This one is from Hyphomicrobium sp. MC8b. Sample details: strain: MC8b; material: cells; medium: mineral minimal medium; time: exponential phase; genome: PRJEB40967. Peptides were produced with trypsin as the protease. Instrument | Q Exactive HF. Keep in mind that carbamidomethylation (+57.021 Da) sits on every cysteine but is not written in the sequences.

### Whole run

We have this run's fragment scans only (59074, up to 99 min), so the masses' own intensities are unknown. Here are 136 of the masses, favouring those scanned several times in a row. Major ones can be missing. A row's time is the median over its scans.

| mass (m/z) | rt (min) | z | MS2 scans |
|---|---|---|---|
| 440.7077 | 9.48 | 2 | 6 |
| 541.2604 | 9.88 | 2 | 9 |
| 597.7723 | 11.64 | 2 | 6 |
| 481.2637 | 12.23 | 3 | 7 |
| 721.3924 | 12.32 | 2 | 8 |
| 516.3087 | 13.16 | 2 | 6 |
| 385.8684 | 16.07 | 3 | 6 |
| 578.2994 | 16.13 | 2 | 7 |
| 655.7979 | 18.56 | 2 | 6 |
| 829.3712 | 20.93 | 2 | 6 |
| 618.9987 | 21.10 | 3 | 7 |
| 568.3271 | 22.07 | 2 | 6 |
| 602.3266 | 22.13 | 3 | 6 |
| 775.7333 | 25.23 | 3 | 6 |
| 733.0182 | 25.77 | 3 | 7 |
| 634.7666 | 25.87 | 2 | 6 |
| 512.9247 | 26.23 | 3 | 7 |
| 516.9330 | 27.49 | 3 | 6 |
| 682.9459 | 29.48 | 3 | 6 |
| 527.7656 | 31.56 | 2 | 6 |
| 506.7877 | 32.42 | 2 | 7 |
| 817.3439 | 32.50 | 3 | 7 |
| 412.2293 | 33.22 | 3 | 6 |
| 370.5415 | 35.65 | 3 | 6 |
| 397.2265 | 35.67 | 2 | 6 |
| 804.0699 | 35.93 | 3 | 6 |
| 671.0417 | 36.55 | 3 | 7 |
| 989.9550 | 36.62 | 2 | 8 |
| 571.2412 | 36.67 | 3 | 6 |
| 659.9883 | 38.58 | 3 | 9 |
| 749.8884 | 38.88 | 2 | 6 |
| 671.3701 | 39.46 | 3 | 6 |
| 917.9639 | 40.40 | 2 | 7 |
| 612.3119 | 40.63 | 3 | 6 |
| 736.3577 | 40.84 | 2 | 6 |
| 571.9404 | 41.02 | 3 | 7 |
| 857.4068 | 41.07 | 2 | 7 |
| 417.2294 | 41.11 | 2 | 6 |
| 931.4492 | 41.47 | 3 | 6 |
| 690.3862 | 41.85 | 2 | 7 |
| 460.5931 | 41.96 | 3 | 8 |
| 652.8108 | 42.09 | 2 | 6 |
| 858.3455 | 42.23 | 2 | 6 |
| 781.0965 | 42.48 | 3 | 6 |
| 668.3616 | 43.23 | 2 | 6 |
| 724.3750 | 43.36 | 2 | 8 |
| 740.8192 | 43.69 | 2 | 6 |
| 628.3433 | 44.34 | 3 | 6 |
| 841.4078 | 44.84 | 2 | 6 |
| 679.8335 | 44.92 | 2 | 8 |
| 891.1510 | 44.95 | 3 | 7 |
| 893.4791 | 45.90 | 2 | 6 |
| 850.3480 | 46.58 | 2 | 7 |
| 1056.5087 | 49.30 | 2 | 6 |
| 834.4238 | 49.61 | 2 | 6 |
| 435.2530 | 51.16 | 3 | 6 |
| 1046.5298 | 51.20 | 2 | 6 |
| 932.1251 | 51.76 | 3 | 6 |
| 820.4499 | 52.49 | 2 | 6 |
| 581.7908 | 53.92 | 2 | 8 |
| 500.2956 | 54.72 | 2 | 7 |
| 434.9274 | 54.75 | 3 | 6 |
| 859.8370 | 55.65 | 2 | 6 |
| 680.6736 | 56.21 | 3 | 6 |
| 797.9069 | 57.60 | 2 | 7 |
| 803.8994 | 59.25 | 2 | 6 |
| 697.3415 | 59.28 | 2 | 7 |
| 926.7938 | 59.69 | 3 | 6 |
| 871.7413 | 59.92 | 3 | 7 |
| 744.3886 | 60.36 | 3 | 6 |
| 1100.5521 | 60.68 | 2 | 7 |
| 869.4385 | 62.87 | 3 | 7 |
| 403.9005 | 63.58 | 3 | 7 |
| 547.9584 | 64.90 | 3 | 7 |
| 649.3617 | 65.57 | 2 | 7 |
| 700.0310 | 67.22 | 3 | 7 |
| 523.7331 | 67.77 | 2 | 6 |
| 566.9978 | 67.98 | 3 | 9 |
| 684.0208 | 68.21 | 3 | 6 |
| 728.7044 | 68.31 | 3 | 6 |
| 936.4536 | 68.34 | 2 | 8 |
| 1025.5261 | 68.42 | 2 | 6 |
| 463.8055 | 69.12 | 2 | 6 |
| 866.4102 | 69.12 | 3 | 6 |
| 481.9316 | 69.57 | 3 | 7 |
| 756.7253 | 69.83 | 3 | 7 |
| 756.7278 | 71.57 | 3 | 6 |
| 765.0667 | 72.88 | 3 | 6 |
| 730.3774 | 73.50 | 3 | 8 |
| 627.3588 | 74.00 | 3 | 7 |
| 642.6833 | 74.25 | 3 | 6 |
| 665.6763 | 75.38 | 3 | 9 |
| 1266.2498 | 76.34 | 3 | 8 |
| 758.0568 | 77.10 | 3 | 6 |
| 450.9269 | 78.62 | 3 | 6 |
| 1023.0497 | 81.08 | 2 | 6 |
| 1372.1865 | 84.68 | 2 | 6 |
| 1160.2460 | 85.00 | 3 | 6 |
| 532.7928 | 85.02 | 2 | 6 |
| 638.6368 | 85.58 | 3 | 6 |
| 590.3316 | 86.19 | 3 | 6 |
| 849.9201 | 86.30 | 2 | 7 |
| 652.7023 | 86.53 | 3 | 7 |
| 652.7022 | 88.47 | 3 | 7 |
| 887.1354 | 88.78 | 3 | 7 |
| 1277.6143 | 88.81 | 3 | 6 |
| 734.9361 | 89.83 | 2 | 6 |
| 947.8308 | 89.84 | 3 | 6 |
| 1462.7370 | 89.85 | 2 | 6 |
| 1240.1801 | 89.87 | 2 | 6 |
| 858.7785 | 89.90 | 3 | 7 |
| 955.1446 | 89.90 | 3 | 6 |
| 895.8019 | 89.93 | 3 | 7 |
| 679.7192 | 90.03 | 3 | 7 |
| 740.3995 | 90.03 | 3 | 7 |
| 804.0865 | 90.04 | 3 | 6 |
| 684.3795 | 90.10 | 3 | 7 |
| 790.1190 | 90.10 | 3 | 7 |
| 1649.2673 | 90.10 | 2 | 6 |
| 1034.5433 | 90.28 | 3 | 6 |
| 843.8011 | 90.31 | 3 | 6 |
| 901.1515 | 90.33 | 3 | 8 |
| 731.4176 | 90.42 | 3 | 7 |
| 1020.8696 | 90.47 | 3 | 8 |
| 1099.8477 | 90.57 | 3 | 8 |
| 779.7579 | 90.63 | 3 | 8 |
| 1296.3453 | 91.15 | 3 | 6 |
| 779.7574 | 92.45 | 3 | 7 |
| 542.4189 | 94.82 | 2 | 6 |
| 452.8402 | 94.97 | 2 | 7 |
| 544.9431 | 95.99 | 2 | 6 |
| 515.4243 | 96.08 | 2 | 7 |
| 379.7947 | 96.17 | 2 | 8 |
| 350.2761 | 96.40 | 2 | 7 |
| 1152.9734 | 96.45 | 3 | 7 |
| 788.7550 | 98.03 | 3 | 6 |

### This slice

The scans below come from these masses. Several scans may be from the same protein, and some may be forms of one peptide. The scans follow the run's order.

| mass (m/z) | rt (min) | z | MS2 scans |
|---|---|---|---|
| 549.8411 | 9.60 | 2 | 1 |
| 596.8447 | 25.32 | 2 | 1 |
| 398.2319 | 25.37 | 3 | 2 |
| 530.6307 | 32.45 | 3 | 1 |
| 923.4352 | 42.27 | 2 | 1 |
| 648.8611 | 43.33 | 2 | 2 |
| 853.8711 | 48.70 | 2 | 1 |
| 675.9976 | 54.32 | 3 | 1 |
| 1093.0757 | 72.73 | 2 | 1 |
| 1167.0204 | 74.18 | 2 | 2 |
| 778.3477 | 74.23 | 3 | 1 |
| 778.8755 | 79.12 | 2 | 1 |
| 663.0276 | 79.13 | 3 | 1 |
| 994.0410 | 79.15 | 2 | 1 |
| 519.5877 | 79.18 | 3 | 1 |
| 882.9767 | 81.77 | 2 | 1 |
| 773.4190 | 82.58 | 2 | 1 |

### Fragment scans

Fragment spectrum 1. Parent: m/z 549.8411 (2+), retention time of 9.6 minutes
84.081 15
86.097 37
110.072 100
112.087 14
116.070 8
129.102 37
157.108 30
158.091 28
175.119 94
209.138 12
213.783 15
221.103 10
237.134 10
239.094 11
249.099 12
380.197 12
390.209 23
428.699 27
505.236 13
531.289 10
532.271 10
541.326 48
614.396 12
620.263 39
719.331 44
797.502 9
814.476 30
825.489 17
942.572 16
Leading candidate: RKAEVVAAVR - 99%
Marked peaks:
m/z 175.119: y1+
m/z 614.396: y6+
m/z 814.476: y8+
m/z 942.572: y9+
m/z 825.489: b8+
m/z 157.108: y1-H2O+
m/z 158.091: y1-NH3+
m/z 797.502: a8+
m/z 541.326: parent-NH3++
m/z 84.081: immonium K-NH3
m/z 112.087: immonium R-NH3

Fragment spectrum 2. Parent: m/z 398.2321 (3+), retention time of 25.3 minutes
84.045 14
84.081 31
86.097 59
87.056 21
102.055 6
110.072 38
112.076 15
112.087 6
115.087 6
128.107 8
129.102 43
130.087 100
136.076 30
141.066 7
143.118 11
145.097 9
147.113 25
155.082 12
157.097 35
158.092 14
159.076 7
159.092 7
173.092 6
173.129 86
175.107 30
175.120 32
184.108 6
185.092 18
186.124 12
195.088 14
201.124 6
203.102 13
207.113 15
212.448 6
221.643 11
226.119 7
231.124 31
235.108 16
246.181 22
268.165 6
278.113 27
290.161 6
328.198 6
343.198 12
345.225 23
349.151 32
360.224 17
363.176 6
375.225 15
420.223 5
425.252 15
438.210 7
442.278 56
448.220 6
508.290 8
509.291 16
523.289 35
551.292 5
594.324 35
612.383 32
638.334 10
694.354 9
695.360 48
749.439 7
Leading candidate: SIDKHGLPGLR - 99%
Marked peaks:
m/z 175.120: y1+
m/z 345.225: y3+
m/z 442.278: y4+
m/z 221.643: y4++
m/z 612.383: y6+
m/z 749.439: y7+
m/z 375.225: y7++
m/z 201.124: b2+
m/z 158.092: y1-NH3+
m/z 328.198: y3-NH3+
m/z 425.252: y4-NH3+
m/z 173.129: a2+
m/z 268.165: GLP internal
m/z 438.210: DKHG internal
m/z 84.081: immonium K-NH3
m/z 86.097: immonium L/I
m/z 110.072: immonium H
m/z 112.087: immonium R-NH3

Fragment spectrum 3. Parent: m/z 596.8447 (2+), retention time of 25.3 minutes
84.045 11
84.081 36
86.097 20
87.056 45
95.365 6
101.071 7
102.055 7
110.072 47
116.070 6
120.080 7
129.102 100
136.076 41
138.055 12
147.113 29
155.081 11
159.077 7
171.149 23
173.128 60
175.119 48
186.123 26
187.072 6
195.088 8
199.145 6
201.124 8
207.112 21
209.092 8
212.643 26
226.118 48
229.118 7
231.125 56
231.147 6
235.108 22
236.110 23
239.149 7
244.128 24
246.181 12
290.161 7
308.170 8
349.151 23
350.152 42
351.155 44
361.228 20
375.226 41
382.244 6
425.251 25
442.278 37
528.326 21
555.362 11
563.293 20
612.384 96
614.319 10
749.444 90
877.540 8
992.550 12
The same neutral mass as scan 2, at another charge and at about the same time. Shared peaks include that scan's b2+, y1+, y4+, y6+, y7+ and y7++.
Leading candidate: SIDKHGLPGLR - 99%
Marked peaks:
m/z 175.119: y1+
m/z 442.278: y4+
m/z 555.362: y5+
m/z 612.384: y6+
m/z 749.444: y7+
m/z 375.226: y7++
m/z 877.540: y8+
m/z 201.124: b2+
m/z 425.251: y4-NH3+
m/z 563.293: b5-H2O+
m/z 173.128: a2+
m/z 308.170: HGL internal
m/z 84.081: immonium K-NH3
m/z 86.097: immonium L/I
m/z 110.072: immonium H

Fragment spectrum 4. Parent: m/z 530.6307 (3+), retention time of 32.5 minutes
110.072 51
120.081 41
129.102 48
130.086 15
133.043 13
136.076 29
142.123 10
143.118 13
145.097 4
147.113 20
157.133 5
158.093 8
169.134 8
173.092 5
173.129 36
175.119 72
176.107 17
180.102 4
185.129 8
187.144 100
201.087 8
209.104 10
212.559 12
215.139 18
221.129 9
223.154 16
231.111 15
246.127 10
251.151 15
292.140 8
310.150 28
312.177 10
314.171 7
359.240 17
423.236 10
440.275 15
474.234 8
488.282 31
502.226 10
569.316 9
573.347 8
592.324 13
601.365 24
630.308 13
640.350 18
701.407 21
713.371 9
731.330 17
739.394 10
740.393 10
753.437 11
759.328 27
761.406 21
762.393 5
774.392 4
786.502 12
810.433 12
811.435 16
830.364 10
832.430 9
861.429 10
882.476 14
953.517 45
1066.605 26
Leading candidate: TITAHLAELAEKHR - 99%
Marked peaks:
m/z 175.119: y1+
m/z 312.177: y2+
m/z 440.275: y3+
m/z 569.316: y4+
m/z 640.350: y5+
m/z 753.437: y6+
m/z 882.476: y7+
m/z 953.517: y8+
m/z 1066.605: y9+
m/z 215.139: b2+
m/z 158.093: y1-NH3+
m/z 187.144: a2+
m/z 292.140: TAH-H2O internal
m/z 310.150: TAH internal
m/z 314.171: LAE internal
m/z 423.236: ITAH internal
m/z 110.072: immonium H

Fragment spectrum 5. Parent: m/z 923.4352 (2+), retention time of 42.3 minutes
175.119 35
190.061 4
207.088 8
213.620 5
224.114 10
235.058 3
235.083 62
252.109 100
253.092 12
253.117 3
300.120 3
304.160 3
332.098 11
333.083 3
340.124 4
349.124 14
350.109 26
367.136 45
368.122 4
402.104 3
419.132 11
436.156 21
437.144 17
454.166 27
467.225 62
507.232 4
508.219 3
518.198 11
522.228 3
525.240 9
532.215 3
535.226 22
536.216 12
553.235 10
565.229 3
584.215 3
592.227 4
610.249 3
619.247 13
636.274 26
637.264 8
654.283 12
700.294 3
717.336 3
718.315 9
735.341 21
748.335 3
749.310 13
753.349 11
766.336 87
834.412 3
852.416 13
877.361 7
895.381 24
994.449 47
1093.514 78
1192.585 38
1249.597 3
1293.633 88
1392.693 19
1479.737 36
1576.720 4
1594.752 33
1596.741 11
Leading candidate: NHDSVAVIVET(fo)EDYAR - 35%; else anything else - 65%
Marked peaks:
m/z 175.119: y1+
m/z 1293.633: y11+
m/z 1392.693: y12+
m/z 1479.737: y13+
m/z 1594.752: y14+
m/z 252.109: b2+
m/z 367.136: b3+
m/z 454.166: b4+
m/z 553.235: b5+
m/z 235.083: b2-NH3+
m/z 349.124: b3-H2O+
m/z 350.109: b3-NH3+
m/z 436.156: b4-H2O+
m/z 437.144: b4-NH3+
m/z 535.226: b5-H2O+
m/z 536.216: b5-NH3+
m/z 224.114: a2+
m/z 525.240: a5+
m/z 253.092: HD internal
m/z 340.124: HDS internal

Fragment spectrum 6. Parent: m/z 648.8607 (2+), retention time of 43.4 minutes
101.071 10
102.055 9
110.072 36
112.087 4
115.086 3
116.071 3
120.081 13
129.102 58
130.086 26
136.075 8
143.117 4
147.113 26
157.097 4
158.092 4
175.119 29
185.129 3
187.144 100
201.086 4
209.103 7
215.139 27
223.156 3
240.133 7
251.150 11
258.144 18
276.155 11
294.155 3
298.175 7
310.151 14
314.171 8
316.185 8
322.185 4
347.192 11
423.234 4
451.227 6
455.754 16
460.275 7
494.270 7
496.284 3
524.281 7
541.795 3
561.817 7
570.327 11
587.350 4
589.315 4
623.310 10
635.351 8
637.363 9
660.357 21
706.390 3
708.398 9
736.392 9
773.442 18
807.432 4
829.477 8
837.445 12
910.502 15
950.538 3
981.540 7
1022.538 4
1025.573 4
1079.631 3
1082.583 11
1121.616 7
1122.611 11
Relative to scan 4, this peptide measures about 293.16 Da lighter. Shared peaks include that scan's b2+. Moved by the same mass: that scan's y3+ to 147.113 (y1+ here), y4+ to 276.155 (y2+ here), y5+ to 347.192 (y3+ here), y6+ to 460.275 (y4+ here), y7+ to 589.315 (y5+ here).
Leading candidate: TITAHLAELAEK - 99%
Marked peaks:
m/z 147.113: y1+
m/z 276.155: y2+
m/z 347.192: y3+
m/z 460.275: y4+
m/z 589.315: y5+
m/z 660.357: y6+
m/z 773.442: y7+
m/z 910.502: y8+
m/z 455.754: y8++
m/z 981.540: y9+
m/z 1082.583: y10+
m/z 541.795: y10++
m/z 215.139: b2+
m/z 316.185: b3+
m/z 524.281: b5+
m/z 637.363: b6+
m/z 708.398: b7+
m/z 837.445: b8+
m/z 950.538: b9+
m/z 129.102: y1-H2O+
m/z 130.086: y1-NH3+
m/z 258.144: y2-H2O+
m/z 298.175: b3-H2O+
m/z 187.144: a2+
m/z 496.284: a5+
m/z 185.129: LA internal
m/z 201.086: AE internal
m/z 209.103: AH internal
m/z 223.156: HL-CO internal
m/z 251.150: HL internal
m/z 310.151: TAH internal
m/z 314.171: LAE internal
m/z 322.185: AHL internal
m/z 423.234: ITAH internal
m/z 451.227: HLAE internal
m/z 102.055: immonium E
m/z 110.072: immonium H

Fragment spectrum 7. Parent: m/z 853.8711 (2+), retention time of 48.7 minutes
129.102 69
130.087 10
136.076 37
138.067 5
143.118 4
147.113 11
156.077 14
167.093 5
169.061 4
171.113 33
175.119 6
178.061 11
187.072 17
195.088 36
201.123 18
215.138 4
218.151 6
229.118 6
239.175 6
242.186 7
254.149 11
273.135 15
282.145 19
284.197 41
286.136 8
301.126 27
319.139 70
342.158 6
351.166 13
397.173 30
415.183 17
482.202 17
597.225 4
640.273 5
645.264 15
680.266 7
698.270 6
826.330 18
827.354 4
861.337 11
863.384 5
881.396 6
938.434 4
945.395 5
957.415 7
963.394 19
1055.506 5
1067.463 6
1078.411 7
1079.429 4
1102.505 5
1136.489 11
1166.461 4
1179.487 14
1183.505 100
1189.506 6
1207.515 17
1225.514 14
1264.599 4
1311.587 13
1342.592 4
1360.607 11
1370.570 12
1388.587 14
Leading candidate: EGLDITDHGESAYHY - 99%
Marked peaks:
m/z 319.139: y2+
m/z 482.202: y3+
m/z 640.273: y5+
m/z 826.330: y7+
m/z 963.394: y8+
m/z 1078.411: y9+
m/z 1179.487: y10+
m/z 187.072: b2+
m/z 415.183: b4+
m/z 881.396: b8+
m/z 938.434: b9+
m/z 1067.463: b10+
m/z 1225.514: b12+
m/z 1388.587: b13+
m/z 301.126: y2-H2O+
m/z 945.395: y8-H2O+
m/z 169.061: b2-H2O+
m/z 282.145: b3-H2O+
m/z 397.173: b4-H2O+
m/z 863.384: b8-H2O+
m/z 1136.489: b11-H2O+
m/z 1207.515: b12-H2O+
m/z 1370.570: b13-H2O+
m/z 1360.607: a13+
m/z 136.076: immonium Y

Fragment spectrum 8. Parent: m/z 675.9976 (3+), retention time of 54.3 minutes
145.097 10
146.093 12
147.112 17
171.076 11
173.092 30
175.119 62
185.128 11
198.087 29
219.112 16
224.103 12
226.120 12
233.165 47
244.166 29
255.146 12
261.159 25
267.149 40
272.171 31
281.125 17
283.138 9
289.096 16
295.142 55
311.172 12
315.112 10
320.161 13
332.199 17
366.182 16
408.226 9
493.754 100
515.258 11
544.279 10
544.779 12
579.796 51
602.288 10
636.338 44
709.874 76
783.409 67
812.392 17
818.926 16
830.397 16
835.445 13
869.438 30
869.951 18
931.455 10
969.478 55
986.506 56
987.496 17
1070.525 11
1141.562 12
Leading candidate: unidentified

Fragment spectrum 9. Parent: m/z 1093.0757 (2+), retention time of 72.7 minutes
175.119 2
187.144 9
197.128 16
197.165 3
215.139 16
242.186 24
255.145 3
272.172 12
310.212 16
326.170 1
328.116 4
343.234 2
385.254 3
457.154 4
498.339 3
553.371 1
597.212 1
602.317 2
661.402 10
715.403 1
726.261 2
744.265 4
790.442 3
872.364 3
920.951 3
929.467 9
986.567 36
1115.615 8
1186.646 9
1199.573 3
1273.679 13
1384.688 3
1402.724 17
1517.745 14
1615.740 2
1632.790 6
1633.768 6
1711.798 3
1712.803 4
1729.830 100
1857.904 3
Leading candidate: ITIKPDDESAEPVEYLIPR - 99%
Marked peaks:
m/z 175.119: y1+
m/z 272.172: y2+
m/z 385.254: y3+
m/z 498.339: y4+
m/z 661.402: y5+
m/z 790.442: y6+
m/z 986.567: y8+
m/z 1115.615: y9+
m/z 1186.646: y10+
m/z 1273.679: y11+
m/z 1402.724: y12+
m/z 1517.745: y13+
m/z 1729.830: y15+
m/z 929.467: y16++
m/z 215.139: b2+
m/z 553.371: b5+
m/z 1199.573: b11+
m/z 255.145: y2-NH3+
m/z 1615.740: y14-NH3+
m/z 1712.803: y15-NH3+
m/z 920.951: y16-NH3++
m/z 197.128: b2-H2O+
m/z 310.212: b3-H2O+
m/z 187.144: a2+
m/z 242.186: IK internal
m/z 326.170: EPV internal
m/z 328.116: PDD internal
m/z 343.234: TIK internal
m/z 457.154: PDDE internal
m/z 602.317: PVEYL internal
m/z 715.403: PVEYLI internal

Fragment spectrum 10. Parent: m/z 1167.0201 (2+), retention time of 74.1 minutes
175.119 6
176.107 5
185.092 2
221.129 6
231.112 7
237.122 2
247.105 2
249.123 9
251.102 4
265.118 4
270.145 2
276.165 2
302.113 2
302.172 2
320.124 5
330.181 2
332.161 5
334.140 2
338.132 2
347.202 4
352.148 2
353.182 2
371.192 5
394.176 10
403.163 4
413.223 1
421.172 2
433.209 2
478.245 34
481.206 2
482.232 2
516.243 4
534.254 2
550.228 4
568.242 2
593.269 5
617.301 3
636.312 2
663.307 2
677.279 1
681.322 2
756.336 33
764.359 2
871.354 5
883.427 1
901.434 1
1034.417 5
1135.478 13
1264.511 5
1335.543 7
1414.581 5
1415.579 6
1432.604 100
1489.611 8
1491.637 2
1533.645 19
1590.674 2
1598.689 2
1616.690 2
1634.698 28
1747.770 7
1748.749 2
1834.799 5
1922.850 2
Leading candidate: FTYSSLTTPAETYDYDMATR - 99%
Marked peaks:
m/z 175.119: y1+
m/z 276.165: y2+
m/z 347.202: y3+
m/z 478.245: y4+
m/z 593.269: y5+
m/z 756.336: y6+
m/z 871.354: y7+
m/z 1034.417: y8+
m/z 1135.478: y9+
m/z 1264.511: y10+
m/z 1335.543: y11+
m/z 1432.604: y12+
m/z 1533.645: y13+
m/z 1634.698: y14+
m/z 1747.770: y15+
m/z 1834.799: y16+
m/z 249.123: b2+
m/z 901.434: b8+
m/z 330.181: y3-NH3+
m/z 1414.581: y12-H2O+
m/z 1415.579: y12-NH3+
m/z 1616.690: y14-H2O+
m/z 231.112: b2-H2O+
m/z 394.176: b3-H2O+
m/z 481.206: b4-H2O+
m/z 568.242: b5-H2O+
m/z 681.322: b6-H2O+
m/z 883.427: b8-H2O+
m/z 221.129: a2+
m/z 237.122: TY-CO internal
m/z 247.105: TY-H2O internal
m/z 251.102: YS internal
m/z 265.118: TY internal
m/z 270.145: TPA internal
m/z 302.172: SLT internal
m/z 320.124: YSS-H2O internal
m/z 334.140: TYS-H2O internal
m/z 338.132: YSS internal
m/z 352.148: TYS internal
m/z 371.192: TTPA internal
m/z 677.279: PAETYD internal

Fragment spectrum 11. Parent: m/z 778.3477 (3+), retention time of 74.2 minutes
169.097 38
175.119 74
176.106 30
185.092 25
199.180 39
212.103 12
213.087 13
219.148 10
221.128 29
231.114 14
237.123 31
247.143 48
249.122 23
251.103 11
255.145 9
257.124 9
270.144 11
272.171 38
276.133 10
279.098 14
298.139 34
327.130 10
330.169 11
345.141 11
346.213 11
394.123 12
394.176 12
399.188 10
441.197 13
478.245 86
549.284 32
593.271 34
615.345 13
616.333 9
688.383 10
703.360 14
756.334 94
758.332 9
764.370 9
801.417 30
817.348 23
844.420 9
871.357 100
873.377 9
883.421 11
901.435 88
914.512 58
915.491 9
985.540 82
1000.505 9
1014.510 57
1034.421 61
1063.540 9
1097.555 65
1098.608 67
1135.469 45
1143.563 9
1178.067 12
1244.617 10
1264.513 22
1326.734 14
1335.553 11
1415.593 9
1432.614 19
Same neutral mass as scan 10, in a different charge state and at about the same time. The peaks in common include scan 10's y5+, y6+, y7+, y8+, y9+, y10+, y11+ and y12+.
Leading candidate: FTYSSLTTPAETYDYDMATR - 99%
Marked peaks:
m/z 175.119: y1+
m/z 478.245: y4+
m/z 593.271: y5+
m/z 756.334: y6+
m/z 871.357: y7+
m/z 1034.421: y8+
m/z 1135.469: y9+
m/z 1264.513: y10+
m/z 1335.553: y11+
m/z 1432.614: y12+
m/z 249.122: b2+
m/z 901.435: b8+
m/z 1415.593: y12-NH3+
m/z 758.332: y13-H2O++
m/z 231.114: b2-H2O+
m/z 394.176: b3-H2O+
m/z 883.421: b8-H2O+
m/z 221.128: a2+
m/z 169.097: PA internal
m/z 251.103: YS internal
m/z 270.144: TPA internal
m/z 279.098: YD internal
m/z 298.139: PAE internal
m/z 394.123: DYD internal
m/z 399.188: TPAE internal

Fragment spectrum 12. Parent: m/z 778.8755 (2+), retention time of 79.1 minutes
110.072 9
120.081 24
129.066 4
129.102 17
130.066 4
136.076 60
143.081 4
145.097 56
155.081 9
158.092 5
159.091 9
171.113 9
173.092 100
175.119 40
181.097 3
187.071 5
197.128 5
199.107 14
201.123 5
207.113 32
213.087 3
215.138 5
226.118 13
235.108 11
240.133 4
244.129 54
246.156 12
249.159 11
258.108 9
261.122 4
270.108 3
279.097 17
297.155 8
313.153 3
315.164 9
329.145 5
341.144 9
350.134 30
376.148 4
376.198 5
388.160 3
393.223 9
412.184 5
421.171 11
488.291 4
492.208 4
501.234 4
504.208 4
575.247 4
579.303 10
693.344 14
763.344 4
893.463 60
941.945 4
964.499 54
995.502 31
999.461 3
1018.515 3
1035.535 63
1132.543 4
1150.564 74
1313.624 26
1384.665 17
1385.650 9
Leading candidate: TAAYDAAISNWFAR - 99%
Marked peaks:
m/z 175.119: y1+
m/z 246.156: y2+
m/z 393.223: y3+
m/z 579.303: y4+
m/z 693.344: y5+
m/z 893.463: y7+
m/z 964.499: y8+
m/z 1035.535: y9+
m/z 1150.564: y10+
m/z 1313.624: y11+
m/z 1384.665: y12+
m/z 173.092: b2+
m/z 244.129: b3+
m/z 158.092: y1-NH3+
m/z 376.198: y3-NH3+
m/z 1018.515: y9-NH3+
m/z 1132.543: y10-H2O+
m/z 155.081: b2-H2O+
m/z 226.118: b3-H2O+
m/z 504.208: b5-H2O+
m/z 575.247: b6-H2O+
m/z 145.097: a2+
m/z 143.081: AA internal
m/z 187.071: DA internal
m/z 201.123: IS internal
m/z 207.113: AY-CO internal
m/z 235.108: AY internal
m/z 258.108: DAA internal
m/z 279.097: YD internal
m/z 297.155: ISN-H2O internal
m/z 315.164: ISN internal
m/z 350.134: AYD internal
m/z 388.160: SNW internal
m/z 421.171: AAYD internal
m/z 120.081: immonium F
m/z 136.076: immonium Y
m/z 159.091: immonium W

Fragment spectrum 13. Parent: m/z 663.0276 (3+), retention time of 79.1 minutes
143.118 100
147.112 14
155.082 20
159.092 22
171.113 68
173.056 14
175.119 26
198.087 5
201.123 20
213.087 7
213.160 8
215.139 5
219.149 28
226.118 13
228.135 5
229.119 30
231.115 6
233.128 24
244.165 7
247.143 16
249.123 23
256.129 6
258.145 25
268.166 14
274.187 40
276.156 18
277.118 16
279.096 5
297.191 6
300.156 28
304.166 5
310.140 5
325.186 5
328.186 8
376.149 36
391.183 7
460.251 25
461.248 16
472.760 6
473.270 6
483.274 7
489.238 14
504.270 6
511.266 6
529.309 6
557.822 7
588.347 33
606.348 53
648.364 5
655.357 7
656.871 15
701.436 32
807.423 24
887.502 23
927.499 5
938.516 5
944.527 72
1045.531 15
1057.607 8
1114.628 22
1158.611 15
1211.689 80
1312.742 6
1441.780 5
Leading candidate: GLEFVETPGLGWIKGEVR - 99%
Marked peaks:
m/z 175.119: y1+
m/z 274.187: y2+
m/z 460.251: y4+
m/z 588.347: y5+
m/z 701.436: y6+
m/z 887.502: y7+
m/z 944.527: y8+
m/z 1057.607: y9+
m/z 529.309: y9++
m/z 1114.628: y10+
m/z 557.822: y10++
m/z 1211.689: y11+
m/z 606.348: y11++
m/z 1312.742: y12+
m/z 656.871: y12++
m/z 1441.780: y13+
m/z 171.113: b2+
m/z 300.156: b3+
m/z 927.499: y8-NH3+
m/z 648.364: y12-NH3++
m/z 143.118: a2+
m/z 155.082: PG internal
m/z 201.123: VE-CO internal
m/z 219.149: FV-CO internal
m/z 228.135: GLG internal
m/z 229.119: VE internal
m/z 247.143: FV internal
m/z 249.123: EF-CO internal
m/z 256.129: TPG internal
m/z 268.166: PGL internal
m/z 277.118: EF internal
m/z 325.186: PGLG internal
m/z 511.266: PGLGW internal
m/z 159.092: immonium W

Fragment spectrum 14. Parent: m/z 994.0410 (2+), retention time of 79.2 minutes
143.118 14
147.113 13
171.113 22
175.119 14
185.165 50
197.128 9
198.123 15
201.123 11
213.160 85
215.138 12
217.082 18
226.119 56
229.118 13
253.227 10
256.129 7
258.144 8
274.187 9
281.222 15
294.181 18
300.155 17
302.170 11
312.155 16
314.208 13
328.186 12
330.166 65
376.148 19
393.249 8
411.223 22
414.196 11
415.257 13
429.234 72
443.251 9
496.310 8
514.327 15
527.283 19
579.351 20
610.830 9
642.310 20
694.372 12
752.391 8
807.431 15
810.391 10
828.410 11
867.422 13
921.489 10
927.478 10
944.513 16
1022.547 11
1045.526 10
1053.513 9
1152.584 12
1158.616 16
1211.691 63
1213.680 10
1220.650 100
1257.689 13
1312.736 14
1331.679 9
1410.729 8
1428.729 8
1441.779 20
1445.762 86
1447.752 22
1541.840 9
The same neutral mass as scan 13, in a different charge state and at about the same time. Recurring here: that scan's b2+, b3+, y1+, y2+, y11+, y12+ and y13+.
Leading candidate: GLEFVETPGLGWIKGEVR - 90%
Marked peaks:
m/z 175.119: y1+
m/z 274.187: y2+
m/z 1211.691: y11+
m/z 1312.736: y12+
m/z 1441.779: y13+
m/z 171.113: b2+
m/z 300.155: b3+
m/z 143.118: a2+

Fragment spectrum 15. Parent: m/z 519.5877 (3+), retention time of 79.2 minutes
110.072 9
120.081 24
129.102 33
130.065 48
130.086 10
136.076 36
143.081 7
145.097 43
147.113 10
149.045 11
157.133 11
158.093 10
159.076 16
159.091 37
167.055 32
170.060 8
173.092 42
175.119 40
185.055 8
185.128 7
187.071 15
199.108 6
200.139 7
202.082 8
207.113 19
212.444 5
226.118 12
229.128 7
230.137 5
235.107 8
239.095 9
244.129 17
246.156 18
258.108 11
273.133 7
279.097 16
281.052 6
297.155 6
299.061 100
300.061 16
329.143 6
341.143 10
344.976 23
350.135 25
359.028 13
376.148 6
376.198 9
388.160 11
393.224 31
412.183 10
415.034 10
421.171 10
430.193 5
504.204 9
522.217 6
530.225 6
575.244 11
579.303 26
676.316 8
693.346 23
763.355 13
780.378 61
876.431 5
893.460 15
The same neutral mass as scan 12, in a different charge state and at about the same time. Recurring here: scan 12's b2+, b3+, y1+, y2+, y3+, y4+, y5+ and y7+.
Leading candidate: TAAYDAAISNWFAR - 99%
Marked peaks:
m/z 175.119: y1+
m/z 246.156: y2+
m/z 393.224: y3+
m/z 579.303: y4+
m/z 693.346: y5+
m/z 780.378: y6+
m/z 893.460: y7+
m/z 173.092: b2+
m/z 244.129: b3+
m/z 522.217: b5+
m/z 158.093: y1-NH3+
m/z 229.128: y2-NH3+
m/z 376.198: y3-NH3+
m/z 676.316: y5-NH3+
m/z 763.355: y6-NH3+
m/z 876.431: y7-NH3+
m/z 226.118: b3-H2O+
m/z 504.204: b5-H2O+
m/z 575.244: b6-H2O+
m/z 145.097: a2+
m/z 143.081: AA internal
m/z 157.133: AI-CO internal
m/z 159.076: DA-CO internal
m/z 185.128: AI internal
m/z 187.071: DA internal
m/z 202.082: SN internal
m/z 207.113: AY-CO internal
m/z 235.107: AY internal
m/z 258.108: DAA internal
m/z 279.097: YD internal
m/z 350.135: AYD internal
m/z 388.160: SNW internal
m/z 421.171: AAYD internal
m/z 120.081: immonium F
m/z 136.076: immonium Y
m/z 159.091: immonium W

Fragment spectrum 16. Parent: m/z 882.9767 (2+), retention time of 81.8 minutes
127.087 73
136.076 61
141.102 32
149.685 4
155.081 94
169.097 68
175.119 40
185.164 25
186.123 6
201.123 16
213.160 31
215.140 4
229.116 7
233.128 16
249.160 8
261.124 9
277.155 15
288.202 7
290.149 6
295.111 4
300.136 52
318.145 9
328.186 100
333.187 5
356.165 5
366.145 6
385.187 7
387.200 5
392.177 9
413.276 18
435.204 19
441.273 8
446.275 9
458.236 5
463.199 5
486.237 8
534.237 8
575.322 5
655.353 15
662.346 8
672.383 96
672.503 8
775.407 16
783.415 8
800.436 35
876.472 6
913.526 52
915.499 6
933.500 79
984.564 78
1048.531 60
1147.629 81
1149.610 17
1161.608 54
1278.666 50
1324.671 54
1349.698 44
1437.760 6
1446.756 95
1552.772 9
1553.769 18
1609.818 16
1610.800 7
Leading candidate: VIDLLWHMPTGVIDR - 30%; else anything else - 70%
Marked peaks:
m/z 175.119: y1+
m/z 290.149: y2+
m/z 1324.671: y11+
m/z 1437.760: y12+
m/z 1552.772: y13+
m/z 213.160: b2+
m/z 328.186: b3+
m/z 441.273: b4+
m/z 185.164: a2+
m/z 413.276: a4+
Probable second peptide in the scan: GPYPAMYALQPWTIR, 2+, precursor 882.45. Ions: b2+ 155.081, y2+ 288.202, b3+ 318.145, b5+ 486.237, y5+ 672.383, y6+ 800.436, y7+ 913.526, y8+ 984.564, y9+ 1147.629, y10+ 1278.666, y11+ 1349.698, y12+ 1446.756, y13+ 1609.818

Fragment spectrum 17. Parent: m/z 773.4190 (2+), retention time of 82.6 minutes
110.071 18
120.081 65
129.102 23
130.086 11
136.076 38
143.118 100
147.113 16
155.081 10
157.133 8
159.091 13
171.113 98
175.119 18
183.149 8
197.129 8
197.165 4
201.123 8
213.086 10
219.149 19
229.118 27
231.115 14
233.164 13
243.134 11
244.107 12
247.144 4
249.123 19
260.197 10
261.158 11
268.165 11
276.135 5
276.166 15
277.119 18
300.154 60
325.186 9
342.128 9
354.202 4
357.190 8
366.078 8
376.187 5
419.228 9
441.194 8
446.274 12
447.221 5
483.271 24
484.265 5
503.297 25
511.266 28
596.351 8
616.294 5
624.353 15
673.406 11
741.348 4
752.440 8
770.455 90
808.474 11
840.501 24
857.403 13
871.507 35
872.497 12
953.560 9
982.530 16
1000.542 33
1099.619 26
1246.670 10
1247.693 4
Relative to scan 13, this peptide measures about 441.24 Da lighter. Shared peaks include scan 13's b2+ and b3+. Shifted by that mass: scan 13's y5+ to 147.113 (y1+ here), y6+ to 260.197 (y2+ here), y7+ to 446.274 (y3+ here), y8+ to 503.297 (y4+ here), y10+ to 673.406 (y6+ here).
Leading candidate: GLEFVETPGLGWIK - 99%
Marked peaks:
m/z 147.113: y1+
m/z 260.197: y2+
m/z 446.274: y3+
m/z 503.297: y4+
m/z 673.406: y6+
m/z 770.455: y7+
m/z 871.507: y8+
m/z 1000.542: y9+
m/z 1099.619: y10+
m/z 1246.670: y11+
m/z 171.113: b2+
m/z 300.154: b3+
m/z 447.221: b4+
m/z 129.102: y1-H2O+
m/z 130.086: y1-NH3+
m/z 982.530: y9-H2O+
m/z 143.118: a2+
m/z 419.228: a4+
m/z 155.081: PG internal
m/z 201.123: VE-CO internal
m/z 219.149: FV-CO internal
m/z 229.118: VE internal
m/z 243.134: LE internal
m/z 244.107: GW internal
m/z 247.144: FV internal
m/z 249.123: EF-CO internal
m/z 268.165: PGL internal
m/z 277.119: EF internal
m/z 325.186: PGLG internal
m/z 357.190: LGW internal
m/z 376.187: EFV internal
m/z 511.266: PGLGW internal
m/z 624.353: PGLGWI internal
m/z 120.081: immonium F
m/z 159.091: immonium W

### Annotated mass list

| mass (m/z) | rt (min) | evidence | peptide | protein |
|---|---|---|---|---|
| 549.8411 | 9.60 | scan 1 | RKAEVVAAVR | DUF1153 domain-containing protein (A0A1I7MZ14) |
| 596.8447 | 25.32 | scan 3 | SIDKHGLPGLR | DUF1153 domain-containing protein (A0A1I7MZ14) |
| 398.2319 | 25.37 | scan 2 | SIDKHGLPGLR | DUF1153 domain-containing protein (A0A1I7MZ14) |
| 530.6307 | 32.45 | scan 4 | TITAHLAELAEKHR | DUF465 domain-containing protein (A0A1I7NM08) |
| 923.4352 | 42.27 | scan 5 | NHDSVAVIVET(fo)EDYAR (only a guess) | - |
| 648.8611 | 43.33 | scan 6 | TITAHLAELAEK | DUF465 domain-containing protein (A0A1I7NM08) |
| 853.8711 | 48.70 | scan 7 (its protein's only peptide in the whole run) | EGLDITDHGESAYHY | Ammonium transporter (N0BHL5) (rests on one peptide) |
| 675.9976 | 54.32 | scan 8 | not assigned | - |
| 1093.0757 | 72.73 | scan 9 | ITIKPDDESAEPVEYLIPR | - |
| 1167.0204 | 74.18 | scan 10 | FTYSSLTTPAETYDYDMATR | - |
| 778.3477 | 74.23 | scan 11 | FTYSSLTTPAETYDYDMATR | - |
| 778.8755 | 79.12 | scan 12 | TAAYDAAISNWFAR | purH |
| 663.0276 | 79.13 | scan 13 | GLEFVETPGLGWIKGEVR | hisH |
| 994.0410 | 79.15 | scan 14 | GLEFVETPGLGWIKGEVR | hisH |
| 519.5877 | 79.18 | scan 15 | TAAYDAAISNWFAR | purH |
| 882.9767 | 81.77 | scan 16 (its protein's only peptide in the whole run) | VIDLLWHMPTGVIDR (only a guess) | ATP-dependent DNA helicase RecG (N0B2G5), if the peptide is right (rests on one peptide) |
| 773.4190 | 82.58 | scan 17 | GLEFVETPGLGWIK | hisH |

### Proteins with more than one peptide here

- Scans 1, 2 and 3: 2 peptides of DUF1153 domain-containing protein (SAMN04488557_0800, A0A1I7MZ14, Hyphomicrobium facile). These scans cover residues 38-47 and 73-83 of its 92 residues.
- Scans 4 and 6: 2 peptides of DUF465 domain-containing protein (SAMN04488557_2633, A0A1I7NM08, Hyphomicrobium facile). These scans cover residues 2-15 of its 58 residues.
- Scans 13, 14 and 17: 2 peptides of Imidazole glycerol phosphate synthase subunit HisH (hisH, A0A1I7NT07, Hyphomicrobium facile). These scans cover residues 99-116 of its 217 residues.